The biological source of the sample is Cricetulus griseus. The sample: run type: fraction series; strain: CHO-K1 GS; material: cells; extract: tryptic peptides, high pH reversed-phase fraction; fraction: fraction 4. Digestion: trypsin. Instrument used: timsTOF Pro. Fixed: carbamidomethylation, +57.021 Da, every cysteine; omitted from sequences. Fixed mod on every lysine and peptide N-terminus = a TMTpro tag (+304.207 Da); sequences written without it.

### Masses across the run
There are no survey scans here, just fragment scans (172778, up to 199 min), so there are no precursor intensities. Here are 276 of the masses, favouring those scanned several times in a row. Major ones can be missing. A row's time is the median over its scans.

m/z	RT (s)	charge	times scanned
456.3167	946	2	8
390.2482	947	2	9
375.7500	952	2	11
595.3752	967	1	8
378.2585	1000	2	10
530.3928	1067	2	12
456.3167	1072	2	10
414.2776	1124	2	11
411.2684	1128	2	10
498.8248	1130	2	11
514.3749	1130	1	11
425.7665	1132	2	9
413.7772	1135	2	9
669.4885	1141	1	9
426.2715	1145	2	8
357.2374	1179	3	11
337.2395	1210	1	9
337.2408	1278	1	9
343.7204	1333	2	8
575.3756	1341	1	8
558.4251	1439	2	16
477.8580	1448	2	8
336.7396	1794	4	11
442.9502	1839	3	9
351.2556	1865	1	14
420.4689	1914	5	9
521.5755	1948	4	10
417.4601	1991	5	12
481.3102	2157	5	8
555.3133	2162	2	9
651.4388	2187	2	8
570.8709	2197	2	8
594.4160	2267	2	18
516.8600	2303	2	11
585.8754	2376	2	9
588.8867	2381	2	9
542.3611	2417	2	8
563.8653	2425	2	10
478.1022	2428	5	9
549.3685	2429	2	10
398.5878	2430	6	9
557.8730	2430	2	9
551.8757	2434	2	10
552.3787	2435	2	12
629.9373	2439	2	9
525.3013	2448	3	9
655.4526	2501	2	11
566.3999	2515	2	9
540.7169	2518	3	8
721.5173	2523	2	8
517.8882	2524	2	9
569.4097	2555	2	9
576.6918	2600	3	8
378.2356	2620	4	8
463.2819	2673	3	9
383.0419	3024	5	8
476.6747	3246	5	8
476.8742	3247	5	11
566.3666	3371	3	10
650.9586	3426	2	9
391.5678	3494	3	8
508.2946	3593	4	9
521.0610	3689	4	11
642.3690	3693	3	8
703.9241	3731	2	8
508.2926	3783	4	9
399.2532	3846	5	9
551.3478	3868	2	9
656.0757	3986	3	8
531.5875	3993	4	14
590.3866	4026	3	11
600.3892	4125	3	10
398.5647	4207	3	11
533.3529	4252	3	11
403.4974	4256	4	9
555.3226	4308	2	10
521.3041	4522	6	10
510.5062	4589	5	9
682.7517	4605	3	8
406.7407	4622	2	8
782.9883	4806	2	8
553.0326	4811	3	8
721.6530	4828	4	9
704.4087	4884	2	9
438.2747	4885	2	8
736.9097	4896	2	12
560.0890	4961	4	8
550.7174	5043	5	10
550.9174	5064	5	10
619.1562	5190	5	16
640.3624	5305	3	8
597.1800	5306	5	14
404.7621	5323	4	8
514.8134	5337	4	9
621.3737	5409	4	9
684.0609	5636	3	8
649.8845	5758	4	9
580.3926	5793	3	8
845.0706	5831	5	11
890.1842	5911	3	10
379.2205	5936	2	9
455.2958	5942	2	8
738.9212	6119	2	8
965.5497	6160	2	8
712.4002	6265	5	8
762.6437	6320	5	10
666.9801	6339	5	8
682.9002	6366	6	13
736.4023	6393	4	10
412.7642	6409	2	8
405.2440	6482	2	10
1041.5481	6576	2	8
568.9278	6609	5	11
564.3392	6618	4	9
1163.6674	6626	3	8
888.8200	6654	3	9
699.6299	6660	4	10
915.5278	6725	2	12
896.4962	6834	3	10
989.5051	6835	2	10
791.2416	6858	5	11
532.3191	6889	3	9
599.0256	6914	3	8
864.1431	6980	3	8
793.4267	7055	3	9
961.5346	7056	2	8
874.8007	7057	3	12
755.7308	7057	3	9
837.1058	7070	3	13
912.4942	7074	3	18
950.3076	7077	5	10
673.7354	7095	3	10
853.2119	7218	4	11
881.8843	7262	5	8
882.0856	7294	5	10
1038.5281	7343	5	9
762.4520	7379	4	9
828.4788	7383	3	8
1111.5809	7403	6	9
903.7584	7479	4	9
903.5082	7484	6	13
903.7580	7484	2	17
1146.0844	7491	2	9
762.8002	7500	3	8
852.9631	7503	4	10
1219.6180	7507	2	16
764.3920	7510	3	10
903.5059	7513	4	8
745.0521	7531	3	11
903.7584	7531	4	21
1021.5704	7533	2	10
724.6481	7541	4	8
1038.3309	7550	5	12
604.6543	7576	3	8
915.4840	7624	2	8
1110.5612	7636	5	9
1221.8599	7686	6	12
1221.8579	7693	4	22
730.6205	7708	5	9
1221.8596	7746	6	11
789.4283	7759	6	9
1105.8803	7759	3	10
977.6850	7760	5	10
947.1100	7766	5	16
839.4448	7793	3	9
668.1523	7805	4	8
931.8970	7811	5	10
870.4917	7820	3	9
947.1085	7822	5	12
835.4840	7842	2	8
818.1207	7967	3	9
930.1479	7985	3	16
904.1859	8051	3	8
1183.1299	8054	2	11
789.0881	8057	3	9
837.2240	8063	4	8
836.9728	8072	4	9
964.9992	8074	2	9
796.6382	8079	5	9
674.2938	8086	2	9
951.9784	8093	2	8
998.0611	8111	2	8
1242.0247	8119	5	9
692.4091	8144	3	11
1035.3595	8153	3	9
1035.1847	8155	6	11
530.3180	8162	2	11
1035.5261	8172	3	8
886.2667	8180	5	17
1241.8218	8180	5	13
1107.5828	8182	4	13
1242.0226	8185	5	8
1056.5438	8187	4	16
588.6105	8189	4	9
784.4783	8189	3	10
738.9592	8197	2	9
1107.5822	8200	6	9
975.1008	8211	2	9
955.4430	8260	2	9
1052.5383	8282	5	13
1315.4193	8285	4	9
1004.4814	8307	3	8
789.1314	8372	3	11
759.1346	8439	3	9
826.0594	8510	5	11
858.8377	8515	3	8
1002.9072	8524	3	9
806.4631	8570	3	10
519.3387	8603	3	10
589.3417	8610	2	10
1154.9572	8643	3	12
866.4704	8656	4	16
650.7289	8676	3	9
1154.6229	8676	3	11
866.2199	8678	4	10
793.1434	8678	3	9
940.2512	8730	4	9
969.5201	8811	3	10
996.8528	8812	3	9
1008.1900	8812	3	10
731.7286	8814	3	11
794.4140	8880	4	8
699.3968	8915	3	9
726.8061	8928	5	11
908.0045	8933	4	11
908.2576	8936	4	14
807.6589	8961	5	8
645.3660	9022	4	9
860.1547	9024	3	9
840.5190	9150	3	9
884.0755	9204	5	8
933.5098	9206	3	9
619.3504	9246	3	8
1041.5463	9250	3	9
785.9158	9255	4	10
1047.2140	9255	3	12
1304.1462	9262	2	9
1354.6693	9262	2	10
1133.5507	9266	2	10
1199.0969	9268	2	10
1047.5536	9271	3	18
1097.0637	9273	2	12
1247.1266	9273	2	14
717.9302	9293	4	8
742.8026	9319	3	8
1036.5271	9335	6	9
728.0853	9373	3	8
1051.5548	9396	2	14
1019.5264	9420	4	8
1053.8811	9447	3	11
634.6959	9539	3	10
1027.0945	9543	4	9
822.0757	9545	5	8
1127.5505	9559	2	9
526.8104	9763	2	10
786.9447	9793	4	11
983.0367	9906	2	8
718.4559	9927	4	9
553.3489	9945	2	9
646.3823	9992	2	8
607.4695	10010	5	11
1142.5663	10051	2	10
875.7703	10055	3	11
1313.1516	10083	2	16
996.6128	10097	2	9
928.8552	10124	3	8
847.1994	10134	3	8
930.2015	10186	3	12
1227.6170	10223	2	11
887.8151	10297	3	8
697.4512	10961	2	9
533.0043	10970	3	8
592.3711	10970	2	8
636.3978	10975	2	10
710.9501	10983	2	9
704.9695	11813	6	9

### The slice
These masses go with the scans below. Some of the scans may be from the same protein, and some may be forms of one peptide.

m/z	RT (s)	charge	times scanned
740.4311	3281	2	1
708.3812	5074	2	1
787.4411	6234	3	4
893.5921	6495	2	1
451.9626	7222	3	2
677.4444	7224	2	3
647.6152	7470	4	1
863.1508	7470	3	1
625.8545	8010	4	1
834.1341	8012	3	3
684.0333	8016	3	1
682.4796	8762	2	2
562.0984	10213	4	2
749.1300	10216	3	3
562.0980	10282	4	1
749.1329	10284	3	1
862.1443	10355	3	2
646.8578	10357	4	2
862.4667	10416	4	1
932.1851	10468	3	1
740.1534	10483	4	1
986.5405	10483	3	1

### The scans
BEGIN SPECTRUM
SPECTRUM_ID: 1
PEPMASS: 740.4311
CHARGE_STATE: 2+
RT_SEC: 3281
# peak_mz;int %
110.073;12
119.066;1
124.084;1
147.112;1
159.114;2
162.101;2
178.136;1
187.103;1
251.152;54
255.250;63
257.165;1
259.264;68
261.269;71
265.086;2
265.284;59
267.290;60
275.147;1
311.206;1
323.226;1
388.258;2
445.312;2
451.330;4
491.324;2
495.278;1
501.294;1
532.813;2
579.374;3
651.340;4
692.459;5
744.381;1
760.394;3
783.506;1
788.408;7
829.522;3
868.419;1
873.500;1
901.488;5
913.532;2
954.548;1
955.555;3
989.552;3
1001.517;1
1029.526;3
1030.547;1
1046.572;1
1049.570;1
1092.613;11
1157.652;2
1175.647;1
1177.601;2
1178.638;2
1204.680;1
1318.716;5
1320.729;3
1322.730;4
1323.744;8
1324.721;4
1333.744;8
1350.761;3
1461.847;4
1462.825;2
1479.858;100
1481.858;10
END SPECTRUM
Peak labels: {"110.073": "immonium H", "491.324": "b2", "495.278": "y5++", "579.374": "y2", "651.340": "b3", "692.459": "y3", "788.408": "b4", "829.522": "y4", "901.488": "b5", "989.552": "y5", "1479.858": "prec"}
Sequences that fit:
#1 SVCHLQK (probable, 90%)

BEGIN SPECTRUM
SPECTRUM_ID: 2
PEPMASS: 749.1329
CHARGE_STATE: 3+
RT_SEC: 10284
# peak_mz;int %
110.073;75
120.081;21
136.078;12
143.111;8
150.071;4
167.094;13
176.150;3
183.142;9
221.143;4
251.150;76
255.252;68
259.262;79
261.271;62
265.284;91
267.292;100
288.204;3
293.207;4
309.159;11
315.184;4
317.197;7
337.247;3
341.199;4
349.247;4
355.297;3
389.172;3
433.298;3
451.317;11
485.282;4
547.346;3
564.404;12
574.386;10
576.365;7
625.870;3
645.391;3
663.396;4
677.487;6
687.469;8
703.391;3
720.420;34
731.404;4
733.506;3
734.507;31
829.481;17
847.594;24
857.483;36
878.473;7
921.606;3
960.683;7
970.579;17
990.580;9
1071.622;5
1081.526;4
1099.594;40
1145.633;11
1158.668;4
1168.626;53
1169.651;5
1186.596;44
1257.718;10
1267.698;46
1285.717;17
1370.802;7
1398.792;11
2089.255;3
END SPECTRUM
Peak labels: {"110.073": "immonium H", "451.317": "y1", "564.404": "y2", "576.365": "b3", "645.391": "b4-H2O", "663.396": "b4", "677.487": "y3", "720.420": "b5", "734.507": "y4", "829.481": "a6", "847.594": "y5", "857.483": "b6", "960.683": "y6", "970.579": "b7", "1099.594": "b8", "1168.626": "b9-H2O", "1257.718": "a10", "1267.698": "b10-H2O", "1285.717": "b10", "1370.802": "a11", "1398.792": "b11"}
Sequences that fit:
#1 SALSGHLESVILGLLK (confident, 99%)

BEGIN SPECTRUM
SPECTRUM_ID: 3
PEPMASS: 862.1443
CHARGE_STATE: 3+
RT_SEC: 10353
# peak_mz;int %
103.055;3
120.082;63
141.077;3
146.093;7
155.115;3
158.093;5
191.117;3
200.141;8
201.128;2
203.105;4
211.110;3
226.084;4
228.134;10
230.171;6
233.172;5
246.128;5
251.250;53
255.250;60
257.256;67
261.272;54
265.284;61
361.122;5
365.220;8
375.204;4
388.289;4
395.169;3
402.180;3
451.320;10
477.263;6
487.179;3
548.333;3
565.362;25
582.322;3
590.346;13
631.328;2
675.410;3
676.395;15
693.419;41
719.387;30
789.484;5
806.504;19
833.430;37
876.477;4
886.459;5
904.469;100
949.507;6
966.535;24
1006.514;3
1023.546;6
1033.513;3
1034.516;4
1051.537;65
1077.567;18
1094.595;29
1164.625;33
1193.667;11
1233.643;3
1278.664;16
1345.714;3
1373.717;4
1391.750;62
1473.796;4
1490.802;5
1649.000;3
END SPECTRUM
Peak labels: {"120.082": "immonium F", "200.141": "internal LN-CO", "228.134": "internal LN", "375.204": "internal FLN", "402.180": "internal QCI", "451.320": "y1", "477.263": "b2", "548.333": "y2-NH3", "565.362": "y2", "590.346": "b3", "675.410": "y3-H2O", "676.395": "y3-NH3", "693.419": "y3", "719.387": "b4", "789.484": "y4-NH3", "806.504": "y4", "833.430": "b5", "876.477": "a6", "886.459": "b6-H2O", "904.469": "b6", "949.507": "y5-NH3", "966.535": "y5", "1023.546": "a7", "1034.516": "b7-NH3", "1051.537": "b7", "1077.567": "y6-NH3", "1094.595": "y6", "1164.625": "b8", "1193.667": "y7", "1278.664": "b9", "1391.750": "b10", "1473.796": "b11-NH3"}
Sequences that fit:
#1 GDLENAFLNLVQCIQNK (confident, 99%)

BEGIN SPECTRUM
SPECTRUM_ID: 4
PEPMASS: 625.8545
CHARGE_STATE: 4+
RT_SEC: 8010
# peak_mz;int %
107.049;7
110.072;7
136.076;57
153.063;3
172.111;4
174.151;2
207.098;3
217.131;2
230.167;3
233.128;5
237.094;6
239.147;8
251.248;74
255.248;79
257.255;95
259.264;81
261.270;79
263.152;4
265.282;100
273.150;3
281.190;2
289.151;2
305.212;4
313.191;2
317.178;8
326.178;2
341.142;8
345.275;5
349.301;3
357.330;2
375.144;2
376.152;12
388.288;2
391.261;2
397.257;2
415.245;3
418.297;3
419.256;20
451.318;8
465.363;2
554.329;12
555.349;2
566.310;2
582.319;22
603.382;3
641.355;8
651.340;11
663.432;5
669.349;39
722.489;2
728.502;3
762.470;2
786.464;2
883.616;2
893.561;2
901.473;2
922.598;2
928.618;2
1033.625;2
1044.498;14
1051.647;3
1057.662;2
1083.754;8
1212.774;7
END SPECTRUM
Peak labels: {"136.076": "immonium Y", "305.212": "tag ion", "391.261": "a1", "419.256": "b1", "451.318": "y1", "554.329": "a2", "582.319": "b2", "641.355": "a3", "651.340": "b3-H2O", "663.432": "y6++", "669.349": "b3", "786.464": "y8++", "883.616": "y2", "1044.498": "b6", "1212.774": "y5"}
Sequences that fit:
#1 NYSPYDMLESIKK (confident, 99%)

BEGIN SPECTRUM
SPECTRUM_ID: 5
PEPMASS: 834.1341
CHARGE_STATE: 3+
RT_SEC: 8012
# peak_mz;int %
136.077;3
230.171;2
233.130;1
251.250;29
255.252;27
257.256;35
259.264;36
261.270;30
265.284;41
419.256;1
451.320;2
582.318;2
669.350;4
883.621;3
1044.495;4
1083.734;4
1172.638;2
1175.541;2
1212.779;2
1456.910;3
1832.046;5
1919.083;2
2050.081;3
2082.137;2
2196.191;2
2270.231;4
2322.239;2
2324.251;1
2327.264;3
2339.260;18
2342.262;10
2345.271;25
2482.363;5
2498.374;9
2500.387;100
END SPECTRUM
Same neutral mass as scan 4, at another charge and at about the same time. The peaks in common include scan 4's b1, b2, b3, b6, y1, y2 and y5.
Peak labels: {"136.077": "immonium Y", "419.256": "b1", "451.320": "y1", "582.318": "b2", "669.350": "b3", "883.621": "y2", "1044.495": "b6", "1083.734": "y4", "1175.541": "b7", "1212.779": "y5", "1456.910": "y7", "1832.046": "y10", "1919.083": "y11", "2050.081": "b12", "2082.137": "y12", "2500.387": "prec"}
Sequences that fit:
#1 NYSPYDMLESIKK (probable, 90%)

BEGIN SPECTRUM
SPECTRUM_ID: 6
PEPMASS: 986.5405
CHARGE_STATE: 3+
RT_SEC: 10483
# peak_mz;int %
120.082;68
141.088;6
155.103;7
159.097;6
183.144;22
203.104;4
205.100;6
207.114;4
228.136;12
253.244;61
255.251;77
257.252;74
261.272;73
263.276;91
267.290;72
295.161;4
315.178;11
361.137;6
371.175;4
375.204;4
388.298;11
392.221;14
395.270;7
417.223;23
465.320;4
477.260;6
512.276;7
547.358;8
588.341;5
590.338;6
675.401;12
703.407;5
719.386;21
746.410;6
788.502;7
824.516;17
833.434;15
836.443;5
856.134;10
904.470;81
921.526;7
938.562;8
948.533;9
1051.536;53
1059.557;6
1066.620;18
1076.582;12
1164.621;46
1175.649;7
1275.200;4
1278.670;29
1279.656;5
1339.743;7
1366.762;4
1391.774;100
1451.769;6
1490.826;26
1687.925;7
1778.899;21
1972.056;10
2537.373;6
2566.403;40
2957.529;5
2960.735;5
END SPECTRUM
Compared with scan 3, this peptide measures about 373.19 Da heavier. Shared peaks include scan 3's b3, b4, b5, b6, b7, b8, b9 and b10. Moved by the same mass: scan 3's y1 to 824.516 (y4 here), y2 to 938.562 (y5 here), y3 to 1066.620 (y6 here), y5 to 1339.743 (y8 here).
Peak labels: {"120.082": "immonium F", "228.136": "internal LN", "295.161": "y2", "375.204": "internal FLN", "392.221": "y3", "477.260": "b2", "590.338": "b3", "719.386": "b4", "824.516": "y4", "833.434": "b5", "904.470": "b6", "921.526": "y5-NH3", "938.562": "y5", "1051.536": "b7", "1066.620": "y6", "1164.621": "b8", "1175.649": "y17-H2O++", "1275.200": "b17-NH3++", "1278.670": "b9", "1339.743": "y8", "1391.774": "b10", "1490.826": "b11", "1778.899": "b13", "2566.403": "b17"}
Sequences that fit:
#1 GDLENAFLNLVQCIQNKPLY (confident, 99%)

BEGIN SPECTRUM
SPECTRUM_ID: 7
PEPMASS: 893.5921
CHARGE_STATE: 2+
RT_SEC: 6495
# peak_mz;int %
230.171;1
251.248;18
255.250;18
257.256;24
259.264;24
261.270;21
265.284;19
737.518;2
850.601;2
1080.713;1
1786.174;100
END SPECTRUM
Peak labels: {"737.518": "b1", "850.601": "b2", "1080.713": "b4", "1786.174": "prec"}
Sequences that fit:
#1 KLMVALAK (probable, 90%)

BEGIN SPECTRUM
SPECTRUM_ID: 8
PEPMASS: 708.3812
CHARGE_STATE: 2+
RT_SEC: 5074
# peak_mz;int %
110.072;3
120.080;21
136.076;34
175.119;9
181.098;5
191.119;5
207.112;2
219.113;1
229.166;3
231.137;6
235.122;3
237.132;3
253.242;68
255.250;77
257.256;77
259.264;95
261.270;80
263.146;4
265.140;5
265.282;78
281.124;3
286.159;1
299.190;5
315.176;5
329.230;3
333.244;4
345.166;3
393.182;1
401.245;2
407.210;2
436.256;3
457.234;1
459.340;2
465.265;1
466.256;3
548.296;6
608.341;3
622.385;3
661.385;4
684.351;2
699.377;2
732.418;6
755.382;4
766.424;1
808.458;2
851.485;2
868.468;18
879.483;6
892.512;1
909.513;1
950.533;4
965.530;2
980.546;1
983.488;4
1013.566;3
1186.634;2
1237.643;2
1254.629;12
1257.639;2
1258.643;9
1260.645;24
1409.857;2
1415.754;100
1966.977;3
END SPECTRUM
Peak labels: {"120.080": "immonium F", "136.076": "immonium Y", "175.119": "y1", "548.296": "b2", "661.385": "b3", "684.351": "y5", "699.377": "prec-H2O++", "732.418": "b4", "755.382": "y6", "868.468": "y7", "879.483": "b5", "950.533": "b6", "983.488": "y8", "1415.754": "prec"}
Sequences that fit:
#1 QDIAFAYQR (probable, 90%)
Probably co-isolated: MATWGNK (2+, m/z 708.40): b3 608.341, y3 622.385, y4 808.458, y5 909.513, y6 980.546

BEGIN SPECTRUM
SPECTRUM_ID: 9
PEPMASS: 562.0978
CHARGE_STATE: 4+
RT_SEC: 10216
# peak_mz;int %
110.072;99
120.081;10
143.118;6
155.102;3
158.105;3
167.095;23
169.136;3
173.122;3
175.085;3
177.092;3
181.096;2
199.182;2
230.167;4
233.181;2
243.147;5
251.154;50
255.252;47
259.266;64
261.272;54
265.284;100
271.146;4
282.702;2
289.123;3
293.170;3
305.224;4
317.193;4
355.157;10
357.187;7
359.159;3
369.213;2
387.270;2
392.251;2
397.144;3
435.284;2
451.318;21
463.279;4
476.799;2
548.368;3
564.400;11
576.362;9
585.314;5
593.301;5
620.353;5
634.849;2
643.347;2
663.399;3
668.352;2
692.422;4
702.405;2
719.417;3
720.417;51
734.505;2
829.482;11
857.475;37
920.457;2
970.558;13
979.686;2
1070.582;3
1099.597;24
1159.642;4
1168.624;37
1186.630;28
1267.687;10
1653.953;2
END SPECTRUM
The same neutral mass as scan 2, in a different charge state. Recurring here: scan 2's b4, b5, b6, b7, b8, y1, y2 and y4.
Peak labels: {"110.072": "immonium H", "282.702": "y2++", "435.284": "a2", "451.318": "y1", "463.279": "b2", "548.368": "a3", "564.400": "y2", "576.362": "b3", "643.347": "b10++", "663.399": "b4", "692.422": "a5", "702.405": "b5-H2O", "720.417": "b5", "734.505": "y4", "829.482": "a6", "857.475": "b6", "970.558": "b7", "1099.597": "b8", "1168.624": "b9-H2O", "1186.630": "b9", "1267.687": "b10-H2O"}
Sequences that fit:
#1 SALSGHLESVILGLLK (confident, 99%)

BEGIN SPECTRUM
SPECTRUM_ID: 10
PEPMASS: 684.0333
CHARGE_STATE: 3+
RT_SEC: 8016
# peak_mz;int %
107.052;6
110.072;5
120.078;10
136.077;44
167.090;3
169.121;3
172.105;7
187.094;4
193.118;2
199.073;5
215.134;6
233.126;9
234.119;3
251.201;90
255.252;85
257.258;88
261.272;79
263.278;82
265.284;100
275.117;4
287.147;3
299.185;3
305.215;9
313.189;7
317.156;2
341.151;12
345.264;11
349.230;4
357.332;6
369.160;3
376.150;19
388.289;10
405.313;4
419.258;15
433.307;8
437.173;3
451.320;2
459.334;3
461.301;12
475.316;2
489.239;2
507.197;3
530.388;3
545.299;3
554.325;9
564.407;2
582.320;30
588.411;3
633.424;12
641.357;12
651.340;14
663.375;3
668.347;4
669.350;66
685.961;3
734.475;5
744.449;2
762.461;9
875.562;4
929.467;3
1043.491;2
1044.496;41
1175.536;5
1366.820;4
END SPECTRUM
Compared with scan 5, the neutral mass is about 450.30 Da lighter. The peaks in common include scan 5's b1, b2, b3, b6, b7 and y1. Moved by the same mass: that scan's y4 to 633.424 (y3 here), y5 to 762.461 (y4 here).
Peak labels: {"136.077": "immonium Y", "305.215": "tag ion", "376.150": "internal PYD", "419.258": "b1", "433.307": "y1-H2O", "451.320": "y1", "554.325": "a2", "564.407": "y2", "582.320": "b2", "633.424": "y3", "641.357": "a3", "651.340": "b3-H2O", "669.350": "b3", "744.449": "y4-H2O", "762.461": "y4", "875.562": "y5", "929.467": "b5", "1044.496": "b6", "1175.536": "b7"}
Sequences that fit:
#1 NYSPYDMLES(-h2o)IK (probable, 90%)

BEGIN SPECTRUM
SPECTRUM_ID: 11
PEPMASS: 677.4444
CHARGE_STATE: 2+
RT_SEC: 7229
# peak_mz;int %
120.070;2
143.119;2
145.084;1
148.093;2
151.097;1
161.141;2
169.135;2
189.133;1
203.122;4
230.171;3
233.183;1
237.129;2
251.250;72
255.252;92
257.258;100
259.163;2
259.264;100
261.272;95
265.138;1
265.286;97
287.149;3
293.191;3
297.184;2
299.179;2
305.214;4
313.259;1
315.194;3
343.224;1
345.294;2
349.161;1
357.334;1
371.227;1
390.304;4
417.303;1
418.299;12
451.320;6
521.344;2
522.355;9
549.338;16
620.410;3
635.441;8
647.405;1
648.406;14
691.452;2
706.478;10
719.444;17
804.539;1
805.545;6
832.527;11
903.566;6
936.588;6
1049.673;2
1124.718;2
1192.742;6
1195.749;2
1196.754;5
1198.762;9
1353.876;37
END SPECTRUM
Peak labels: {"305.214": "tag ion", "390.304": "a1", "418.299": "b1", "451.320": "y1", "521.344": "a2", "522.355": "y2", "549.338": "b2", "620.410": "a3", "635.441": "y3", "648.406": "b3", "691.452": "a4", "706.478": "y4", "719.444": "b4", "804.539": "a5", "805.545": "y5", "832.527": "b5", "903.566": "b6", "936.588": "y6", "1353.876": "prec"}
Sequences that fit:
#1 LMVALAK (confident, 99%)

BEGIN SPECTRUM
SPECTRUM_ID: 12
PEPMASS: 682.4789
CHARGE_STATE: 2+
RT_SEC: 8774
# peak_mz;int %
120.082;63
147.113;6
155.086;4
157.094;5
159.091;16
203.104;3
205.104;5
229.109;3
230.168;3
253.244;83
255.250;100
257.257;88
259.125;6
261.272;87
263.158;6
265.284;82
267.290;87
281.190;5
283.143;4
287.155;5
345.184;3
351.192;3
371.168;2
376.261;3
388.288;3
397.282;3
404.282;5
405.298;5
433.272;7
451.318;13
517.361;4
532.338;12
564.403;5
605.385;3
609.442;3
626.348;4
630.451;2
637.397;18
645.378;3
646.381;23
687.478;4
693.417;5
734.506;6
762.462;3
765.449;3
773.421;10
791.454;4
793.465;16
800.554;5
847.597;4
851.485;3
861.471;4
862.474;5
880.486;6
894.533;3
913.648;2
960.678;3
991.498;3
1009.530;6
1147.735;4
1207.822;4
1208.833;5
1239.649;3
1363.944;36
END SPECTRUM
Compared with scan 9, the neutral mass is about 881.42 Da lighter. Recurring here: that scan's y1, y2 and y4.
Peak labels: {"404.282": "b1", "451.318": "y1", "517.361": "b2", "564.403": "y2", "630.451": "b3", "687.478": "b4", "734.506": "y4", "800.554": "b5", "847.597": "y5", "913.648": "b6", "960.678": "y6", "1363.944": "prec"}
Sequences that fit:
#1 VILGLLK (likely, 70%)

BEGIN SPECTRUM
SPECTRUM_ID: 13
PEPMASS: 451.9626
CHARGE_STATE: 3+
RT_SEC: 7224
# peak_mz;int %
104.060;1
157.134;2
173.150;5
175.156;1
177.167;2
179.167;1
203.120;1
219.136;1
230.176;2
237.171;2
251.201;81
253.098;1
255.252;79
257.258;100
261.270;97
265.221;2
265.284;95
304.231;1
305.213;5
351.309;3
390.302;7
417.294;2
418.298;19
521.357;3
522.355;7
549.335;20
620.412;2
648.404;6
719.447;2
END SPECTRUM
The same neutral mass as scan 11, at another charge and at about the same time. The peaks in common include that scan's b1, b2, b3, b4 and y2.
Peak labels: {"305.213": "tag ion", "390.302": "a1", "418.298": "b1", "522.355": "y2", "549.335": "b2", "620.412": "a3", "648.404": "b3", "719.447": "b4"}
Sequences that fit:
#1 LMVALAK (probable, 90%)

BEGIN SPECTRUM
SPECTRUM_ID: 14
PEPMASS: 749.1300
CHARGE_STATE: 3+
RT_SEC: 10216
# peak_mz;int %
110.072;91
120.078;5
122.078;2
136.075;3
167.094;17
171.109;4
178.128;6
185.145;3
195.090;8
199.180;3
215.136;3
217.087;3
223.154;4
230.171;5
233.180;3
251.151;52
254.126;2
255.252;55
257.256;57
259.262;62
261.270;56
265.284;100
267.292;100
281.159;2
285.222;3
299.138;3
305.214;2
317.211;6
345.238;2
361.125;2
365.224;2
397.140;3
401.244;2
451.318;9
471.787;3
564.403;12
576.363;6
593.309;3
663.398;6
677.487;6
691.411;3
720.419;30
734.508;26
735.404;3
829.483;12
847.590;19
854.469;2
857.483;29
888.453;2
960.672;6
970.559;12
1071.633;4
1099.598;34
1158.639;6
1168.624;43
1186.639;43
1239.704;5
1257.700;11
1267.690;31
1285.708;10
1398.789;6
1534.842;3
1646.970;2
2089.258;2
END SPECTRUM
Same neutral mass as scan 9, at another charge and at about the same time. Recurring here: scan 9's b5, b6, b7, b8, b9, y1, y2 and y4.
Peak labels: {"110.072": "immonium H", "305.214": "tag ion", "451.318": "y1", "564.403": "y2", "576.363": "b3", "663.398": "b4", "677.487": "y3", "720.419": "b5", "734.508": "y4", "829.483": "a6", "847.590": "y5", "857.483": "b6", "960.672": "y6", "970.559": "b7", "1099.598": "b8", "1158.639": "a9", "1168.624": "b9-H2O", "1186.639": "b9", "1267.690": "b10-H2O", "1285.708": "b10", "1398.789": "b11"}
Sequences that fit:
#1 SALSGHLESVILGLLK (confident, 99%)

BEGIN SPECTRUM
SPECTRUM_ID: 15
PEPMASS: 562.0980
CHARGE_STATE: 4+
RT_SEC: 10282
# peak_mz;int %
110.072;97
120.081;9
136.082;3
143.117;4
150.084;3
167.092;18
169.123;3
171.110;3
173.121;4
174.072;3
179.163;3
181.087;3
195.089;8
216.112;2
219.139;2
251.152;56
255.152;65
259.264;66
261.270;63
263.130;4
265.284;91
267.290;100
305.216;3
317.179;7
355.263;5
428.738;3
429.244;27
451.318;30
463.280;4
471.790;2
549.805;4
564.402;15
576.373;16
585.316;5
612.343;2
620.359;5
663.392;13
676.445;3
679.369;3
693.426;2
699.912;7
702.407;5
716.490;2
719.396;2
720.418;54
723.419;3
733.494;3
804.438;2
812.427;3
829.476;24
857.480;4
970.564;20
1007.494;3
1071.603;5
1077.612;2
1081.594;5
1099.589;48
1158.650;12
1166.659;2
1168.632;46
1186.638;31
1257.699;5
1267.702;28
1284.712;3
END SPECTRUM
Same precursor as scan 9. Shared peaks include that scan's b4, b5, b6, b7, b8, b9, y1 and y2.
Peak labels: {"110.072": "immonium H", "167.092": "internal GH-CO", "195.089": "internal GH", "251.152": "internal HL", "305.216": "tag ion", "429.244": "b6++", "451.318": "y1", "463.280": "b2", "564.402": "y2", "576.373": "b3", "663.392": "b4", "702.407": "b5-H2O", "720.418": "b5", "857.480": "b6", "970.564": "b7", "1071.603": "a8", "1081.594": "b8-H2O", "1099.589": "b8", "1168.632": "b9-H2O", "1186.638": "b9", "1267.702": "b10-H2O"}
Sequences that fit:
#1 SALSGHLESVILGLLK (confident, 99%)

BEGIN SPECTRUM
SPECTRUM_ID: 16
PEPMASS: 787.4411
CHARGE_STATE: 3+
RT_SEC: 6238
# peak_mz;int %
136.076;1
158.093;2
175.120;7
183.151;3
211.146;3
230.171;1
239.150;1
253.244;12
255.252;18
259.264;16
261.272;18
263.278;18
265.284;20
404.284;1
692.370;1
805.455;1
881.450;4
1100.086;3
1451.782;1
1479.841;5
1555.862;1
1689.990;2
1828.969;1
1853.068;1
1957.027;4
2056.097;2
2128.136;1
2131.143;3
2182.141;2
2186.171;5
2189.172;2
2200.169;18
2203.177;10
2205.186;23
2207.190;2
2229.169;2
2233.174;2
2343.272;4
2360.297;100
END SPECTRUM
Peak labels: {"136.076": "immonium Y", "158.093": "y1-NH3", "175.120": "y1", "404.284": "b1", "692.370": "b3", "805.455": "b4", "881.450": "y7", "1479.841": "b7", "1555.862": "y10", "1689.990": "b9", "1828.969": "y12", "1853.068": "b10", "1957.027": "y13", "2186.171": "b13", "2360.297": "prec"}
Sequences that fit:
#1 VQCIQNKPLYFADR (probable, 90%)

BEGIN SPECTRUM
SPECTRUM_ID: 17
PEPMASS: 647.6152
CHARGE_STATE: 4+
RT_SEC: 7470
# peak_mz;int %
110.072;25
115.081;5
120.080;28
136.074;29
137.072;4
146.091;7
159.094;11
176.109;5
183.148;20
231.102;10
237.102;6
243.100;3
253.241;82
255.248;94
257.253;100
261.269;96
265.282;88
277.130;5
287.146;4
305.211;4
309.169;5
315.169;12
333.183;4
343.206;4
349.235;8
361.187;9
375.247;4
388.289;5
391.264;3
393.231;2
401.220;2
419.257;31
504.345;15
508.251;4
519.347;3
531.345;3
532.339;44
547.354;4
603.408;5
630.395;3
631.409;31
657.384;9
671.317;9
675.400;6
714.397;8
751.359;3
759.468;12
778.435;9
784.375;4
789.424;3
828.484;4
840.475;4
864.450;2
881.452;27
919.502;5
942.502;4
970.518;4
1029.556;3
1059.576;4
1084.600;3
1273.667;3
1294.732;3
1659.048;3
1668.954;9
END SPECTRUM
Relative to scan 16, this peptide measures about 227.13 Da heavier. Recurring here: scan 16's y7. Moved by the same mass: scan 16's b1 to 631.409 (b3 here), b3 to 919.502 (b5 here).
Peak labels: {"120.080": "immonium F", "136.074": "immonium Y", "361.187": "y3", "391.264": "a1", "419.257": "b1", "504.345": "a2", "508.251": "y4", "532.339": "b2", "603.408": "a3", "631.409": "b3", "657.384": "y8++", "671.317": "y5", "714.397": "y9++", "759.468": "b4", "778.435": "y10++", "881.452": "y7", "919.502": "b5", "970.518": "y13-NH3++", "1668.954": "y11"}
Sequences that fit:
#1 NLVQCIQNKPLYFADR (confident, 99%)

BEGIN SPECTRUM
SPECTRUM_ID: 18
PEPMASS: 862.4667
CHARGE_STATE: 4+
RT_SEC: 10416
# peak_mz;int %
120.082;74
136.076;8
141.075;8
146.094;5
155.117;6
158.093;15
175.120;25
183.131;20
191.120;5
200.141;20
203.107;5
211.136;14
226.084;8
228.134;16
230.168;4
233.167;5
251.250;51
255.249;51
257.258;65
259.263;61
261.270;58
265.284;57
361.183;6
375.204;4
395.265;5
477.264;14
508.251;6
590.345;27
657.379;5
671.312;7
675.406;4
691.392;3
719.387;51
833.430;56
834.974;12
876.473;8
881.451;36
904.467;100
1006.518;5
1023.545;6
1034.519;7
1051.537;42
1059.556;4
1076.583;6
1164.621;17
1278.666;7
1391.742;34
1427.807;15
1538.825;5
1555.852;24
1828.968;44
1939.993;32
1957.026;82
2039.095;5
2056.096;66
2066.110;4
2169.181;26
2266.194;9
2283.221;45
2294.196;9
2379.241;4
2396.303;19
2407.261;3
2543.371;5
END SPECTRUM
Against scan 6, this peptide measures about 489.24 Da heavier. The peaks in common include scan 6's b2, b3, b4, b5, b6, b7, b8 and b9. Moved by the same mass: scan 6's y3 to 881.451 (y7 here), y5 to 1427.807 (y9 here), y6 to 1555.852 (y10 here), y8 to 1828.968 (y12 here).
Peak labels: {"120.082": "immonium F", "136.076": "immonium Y", "158.093": "y1-NH3", "175.120": "y1", "200.141": "internal LN-CO", "228.134": "internal LN", "361.183": "y3", "375.204": "internal FLN", "477.264": "b2", "508.251": "y4", "590.345": "b3", "657.379": "y8++", "671.312": "y5", "675.406": "internal QNK", "691.392": "a4", "719.387": "b4", "833.430": "b5", "834.974": "y11++", "876.473": "a6", "881.451": "y7", "904.467": "b6", "1023.545": "a7", "1034.519": "b7-NH3", "1051.537": "b7", "1076.583": "y15-NH3++", "1164.621": "b8", "1278.666": "b9", "1391.742": "b10", "1427.807": "y9", "1538.825": "y10-NH3", "1555.852": "y10", "1828.968": "y12", "1939.993": "y13-NH3", "1957.026": "y13", "2056.096": "y14", "2169.181": "y15", "2266.194": "y16-NH3", "2283.221": "y16", "2396.303": "y17", "2543.371": "y18"}
Sequences that fit:
#1 GDLENAFLNLVQCIQNKPLYFADR (confident, 99%)

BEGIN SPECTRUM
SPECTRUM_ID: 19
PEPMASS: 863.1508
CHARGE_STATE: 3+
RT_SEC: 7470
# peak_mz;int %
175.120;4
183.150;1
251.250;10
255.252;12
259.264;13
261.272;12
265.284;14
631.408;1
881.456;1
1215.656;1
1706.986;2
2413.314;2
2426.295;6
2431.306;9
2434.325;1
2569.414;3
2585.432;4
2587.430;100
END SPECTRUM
Compared with scan 16, this peptide measures about 227.13 Da heavier. The peaks in common include that scan's y1 and y7. Shifted by that mass: scan 16's b1 to 631.408 (b3 here), b7 to 1706.986 (b9 here), b13 to 2413.314 (b15 here).
Peak labels: {"175.120": "y1", "631.408": "b3", "881.456": "y7", "1706.986": "b9", "2413.314": "b15", "2587.430": "prec"}
Sequences that fit:
#1 NLVQCIQNKPLYFADR (possible, 60%)

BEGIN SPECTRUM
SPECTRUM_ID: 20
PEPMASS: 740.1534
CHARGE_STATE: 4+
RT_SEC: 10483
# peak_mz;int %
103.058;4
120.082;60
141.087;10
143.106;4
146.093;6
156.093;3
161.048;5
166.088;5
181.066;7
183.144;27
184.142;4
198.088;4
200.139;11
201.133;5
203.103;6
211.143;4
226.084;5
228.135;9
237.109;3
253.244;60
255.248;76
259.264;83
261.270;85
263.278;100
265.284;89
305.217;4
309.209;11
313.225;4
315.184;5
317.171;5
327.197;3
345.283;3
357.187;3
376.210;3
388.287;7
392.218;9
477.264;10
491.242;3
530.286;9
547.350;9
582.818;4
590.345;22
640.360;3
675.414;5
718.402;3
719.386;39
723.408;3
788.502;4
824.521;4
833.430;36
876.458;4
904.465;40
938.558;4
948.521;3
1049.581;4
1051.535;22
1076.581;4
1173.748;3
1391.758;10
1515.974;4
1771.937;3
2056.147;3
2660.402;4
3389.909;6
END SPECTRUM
The same neutral mass as scan 6, at another charge and at about the same time. The peaks in common include that scan's b4, b5, b6, b7, b10, y3, y4 and y5.
Peak labels: {"120.082": "immonium F", "392.218": "y3", "477.264": "b2", "590.345": "b3", "675.414": "internal QNK", "719.386": "b4", "824.521": "y4", "833.430": "b5", "904.465": "b6", "938.558": "y5", "1049.581": "y6-NH3", "1051.535": "b7", "1391.758": "b10"}
Sequences that fit:
#1 GDLENAFLNLVQCIQNKPLY (confident, 99%)

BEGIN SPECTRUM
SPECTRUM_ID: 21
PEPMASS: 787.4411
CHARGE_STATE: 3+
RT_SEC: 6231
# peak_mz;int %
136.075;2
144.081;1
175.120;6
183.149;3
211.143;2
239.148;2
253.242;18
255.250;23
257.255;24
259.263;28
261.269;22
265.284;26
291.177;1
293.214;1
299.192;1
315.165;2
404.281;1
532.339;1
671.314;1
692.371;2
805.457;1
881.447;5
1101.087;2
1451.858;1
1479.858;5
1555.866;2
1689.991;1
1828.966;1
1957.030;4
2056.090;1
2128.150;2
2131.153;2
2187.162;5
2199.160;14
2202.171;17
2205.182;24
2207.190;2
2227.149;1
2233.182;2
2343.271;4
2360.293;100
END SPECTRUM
Same precursor as scan 16 and at about the same time. Recurring here: scan 16's b4, b7, b9, y1, y7, y10, y12 and y13.
Peak labels: {"136.075": "immonium Y", "175.120": "y1", "404.281": "b1", "532.339": "b2", "671.314": "y5", "692.371": "b3", "805.457": "b4", "881.447": "y7", "1451.858": "a7", "1479.858": "b7", "1555.866": "y10", "1689.991": "b9", "1828.966": "y12", "1957.030": "y13", "2360.293": "prec"}
Sequences that fit:
#1 VQCIQNKPLYFADR (probable, 90%)

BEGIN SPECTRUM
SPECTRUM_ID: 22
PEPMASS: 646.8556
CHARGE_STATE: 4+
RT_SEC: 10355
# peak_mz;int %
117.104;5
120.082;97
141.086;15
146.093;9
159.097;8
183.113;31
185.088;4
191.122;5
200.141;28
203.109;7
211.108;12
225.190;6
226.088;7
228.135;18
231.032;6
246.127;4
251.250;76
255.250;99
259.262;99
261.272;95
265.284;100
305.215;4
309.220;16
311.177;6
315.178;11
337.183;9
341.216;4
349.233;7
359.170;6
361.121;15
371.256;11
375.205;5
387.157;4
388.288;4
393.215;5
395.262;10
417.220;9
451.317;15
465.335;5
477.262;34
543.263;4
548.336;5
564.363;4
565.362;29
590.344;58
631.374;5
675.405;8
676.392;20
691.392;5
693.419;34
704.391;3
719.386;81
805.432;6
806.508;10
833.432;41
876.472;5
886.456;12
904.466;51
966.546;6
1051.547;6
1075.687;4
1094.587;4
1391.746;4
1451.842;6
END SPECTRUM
The same neutral mass as scan 3, at another charge and at about the same time. Shared peaks include scan 3's b7, b10, y1, y2, y3, y4, y5 and y6.
Peak labels: {"120.082": "immonium F", "305.215": "tag ion", "341.216": "internal LNL", "375.205": "internal FLN", "451.317": "y1", "477.262": "b2", "548.336": "y2-NH3", "565.362": "y2", "590.344": "b3", "675.405": "y3-H2O", "676.392": "y3-NH3", "691.392": "a4", "693.419": "y3", "719.386": "b4", "805.432": "a5", "806.508": "y4", "833.432": "b5", "876.472": "a6", "886.456": "b6-H2O", "904.466": "b6", "966.546": "y5", "1051.547": "b7", "1094.587": "y6", "1391.746": "b10"}
Sequences that fit:
#1 GDLENAFLNLVQCIQNK (confident, 99%)

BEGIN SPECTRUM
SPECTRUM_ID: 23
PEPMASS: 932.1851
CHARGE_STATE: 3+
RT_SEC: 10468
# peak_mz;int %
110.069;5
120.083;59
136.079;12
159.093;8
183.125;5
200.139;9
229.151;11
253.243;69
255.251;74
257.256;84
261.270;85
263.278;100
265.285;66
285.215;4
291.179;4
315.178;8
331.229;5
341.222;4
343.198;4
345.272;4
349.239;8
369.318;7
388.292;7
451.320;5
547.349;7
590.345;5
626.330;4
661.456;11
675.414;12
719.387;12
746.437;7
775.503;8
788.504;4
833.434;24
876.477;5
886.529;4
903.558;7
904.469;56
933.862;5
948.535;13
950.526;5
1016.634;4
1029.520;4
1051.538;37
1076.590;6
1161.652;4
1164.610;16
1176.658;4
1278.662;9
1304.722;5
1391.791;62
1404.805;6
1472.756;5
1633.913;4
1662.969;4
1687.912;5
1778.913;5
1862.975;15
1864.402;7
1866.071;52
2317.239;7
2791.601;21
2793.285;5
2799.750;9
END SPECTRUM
Against scan 20, this peptide measures about 163.05 Da lighter. Recurring here: that scan's b3, b4, b5, b6 and b7. Moved by the same mass: that scan's y4 to 661.456 (y3 here), y5 to 775.503 (y4 here).
Peak labels: {"120.083": "immonium F", "229.151": "y2", "331.229": "y3++", "590.345": "b3", "661.456": "y3", "675.414": "internal QNK", "719.387": "b4", "775.503": "y4", "833.434": "b5", "876.477": "a6", "886.529": "y5-NH3", "903.558": "y5", "904.469": "b6", "1016.634": "y6", "1051.538": "b7", "1164.610": "b8", "1176.658": "y7", "1278.662": "b9", "1304.722": "y8", "1778.913": "b13"}
Sequences that fit:
#1 GDLENAFLNLVQCIQNKPL (confident, 99%)

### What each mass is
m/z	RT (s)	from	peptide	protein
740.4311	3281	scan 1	SVCHLQK	Anxa2
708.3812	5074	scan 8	QDIAFAYQR	Anxa2
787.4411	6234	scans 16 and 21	VQCIQNKPLYFADR	Anxa2
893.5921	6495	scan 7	KLMVALAK	Anxa2
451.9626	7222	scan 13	LMVALAK	Anxa2
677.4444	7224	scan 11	LMVALAK	Anxa2
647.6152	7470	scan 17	NLVQCIQNKPLYFADR	Anxa2
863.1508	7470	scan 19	NLVQCIQNKPLYFADR (uncertain)	Anxa2, if the peptide is right
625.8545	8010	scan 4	NYSPYDMLESIKK	Anxa2
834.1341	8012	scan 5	NYSPYDMLESIKK	Anxa2
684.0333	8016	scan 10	NYSPYDMLES(-h2o)IK	Anxa2
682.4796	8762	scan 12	VILGLLK (uncertain)	Anxa2, if the peptide is right
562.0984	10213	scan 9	SALSGHLESVILGLLK	Anxa2
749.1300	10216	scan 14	SALSGHLESVILGLLK	Anxa2
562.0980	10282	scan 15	SALSGHLESVILGLLK	Anxa2
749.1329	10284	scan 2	SALSGHLESVILGLLK	Anxa2
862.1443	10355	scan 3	GDLENAFLNLVQCIQNK	Anxa2
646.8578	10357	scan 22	GDLENAFLNLVQCIQNK	Anxa2
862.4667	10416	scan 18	GDLENAFLNLVQCIQNKPLYFADR	Anxa2
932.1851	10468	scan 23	GDLENAFLNLVQCIQNKPL	Anxa2
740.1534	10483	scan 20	GDLENAFLNLVQCIQNKPLY	Anxa2
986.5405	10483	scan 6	GDLENAFLNLVQCIQNKPLY	Anxa2

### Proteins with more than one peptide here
- Scans 1, 2, 3, 4, 5, 6, 7, 8, 9, 10, 11, 13, 14, 15, 16, 17, 18, 20, 21, 22 and 23: 13 peptides of Annexin (Anxa2, A0A8C2QG32). These scans cover residues 69-77, 89-104, 169-176, 221-227, 234-246 and 250-273 of its 339 residues. Scans 12 and 19 may belong here too.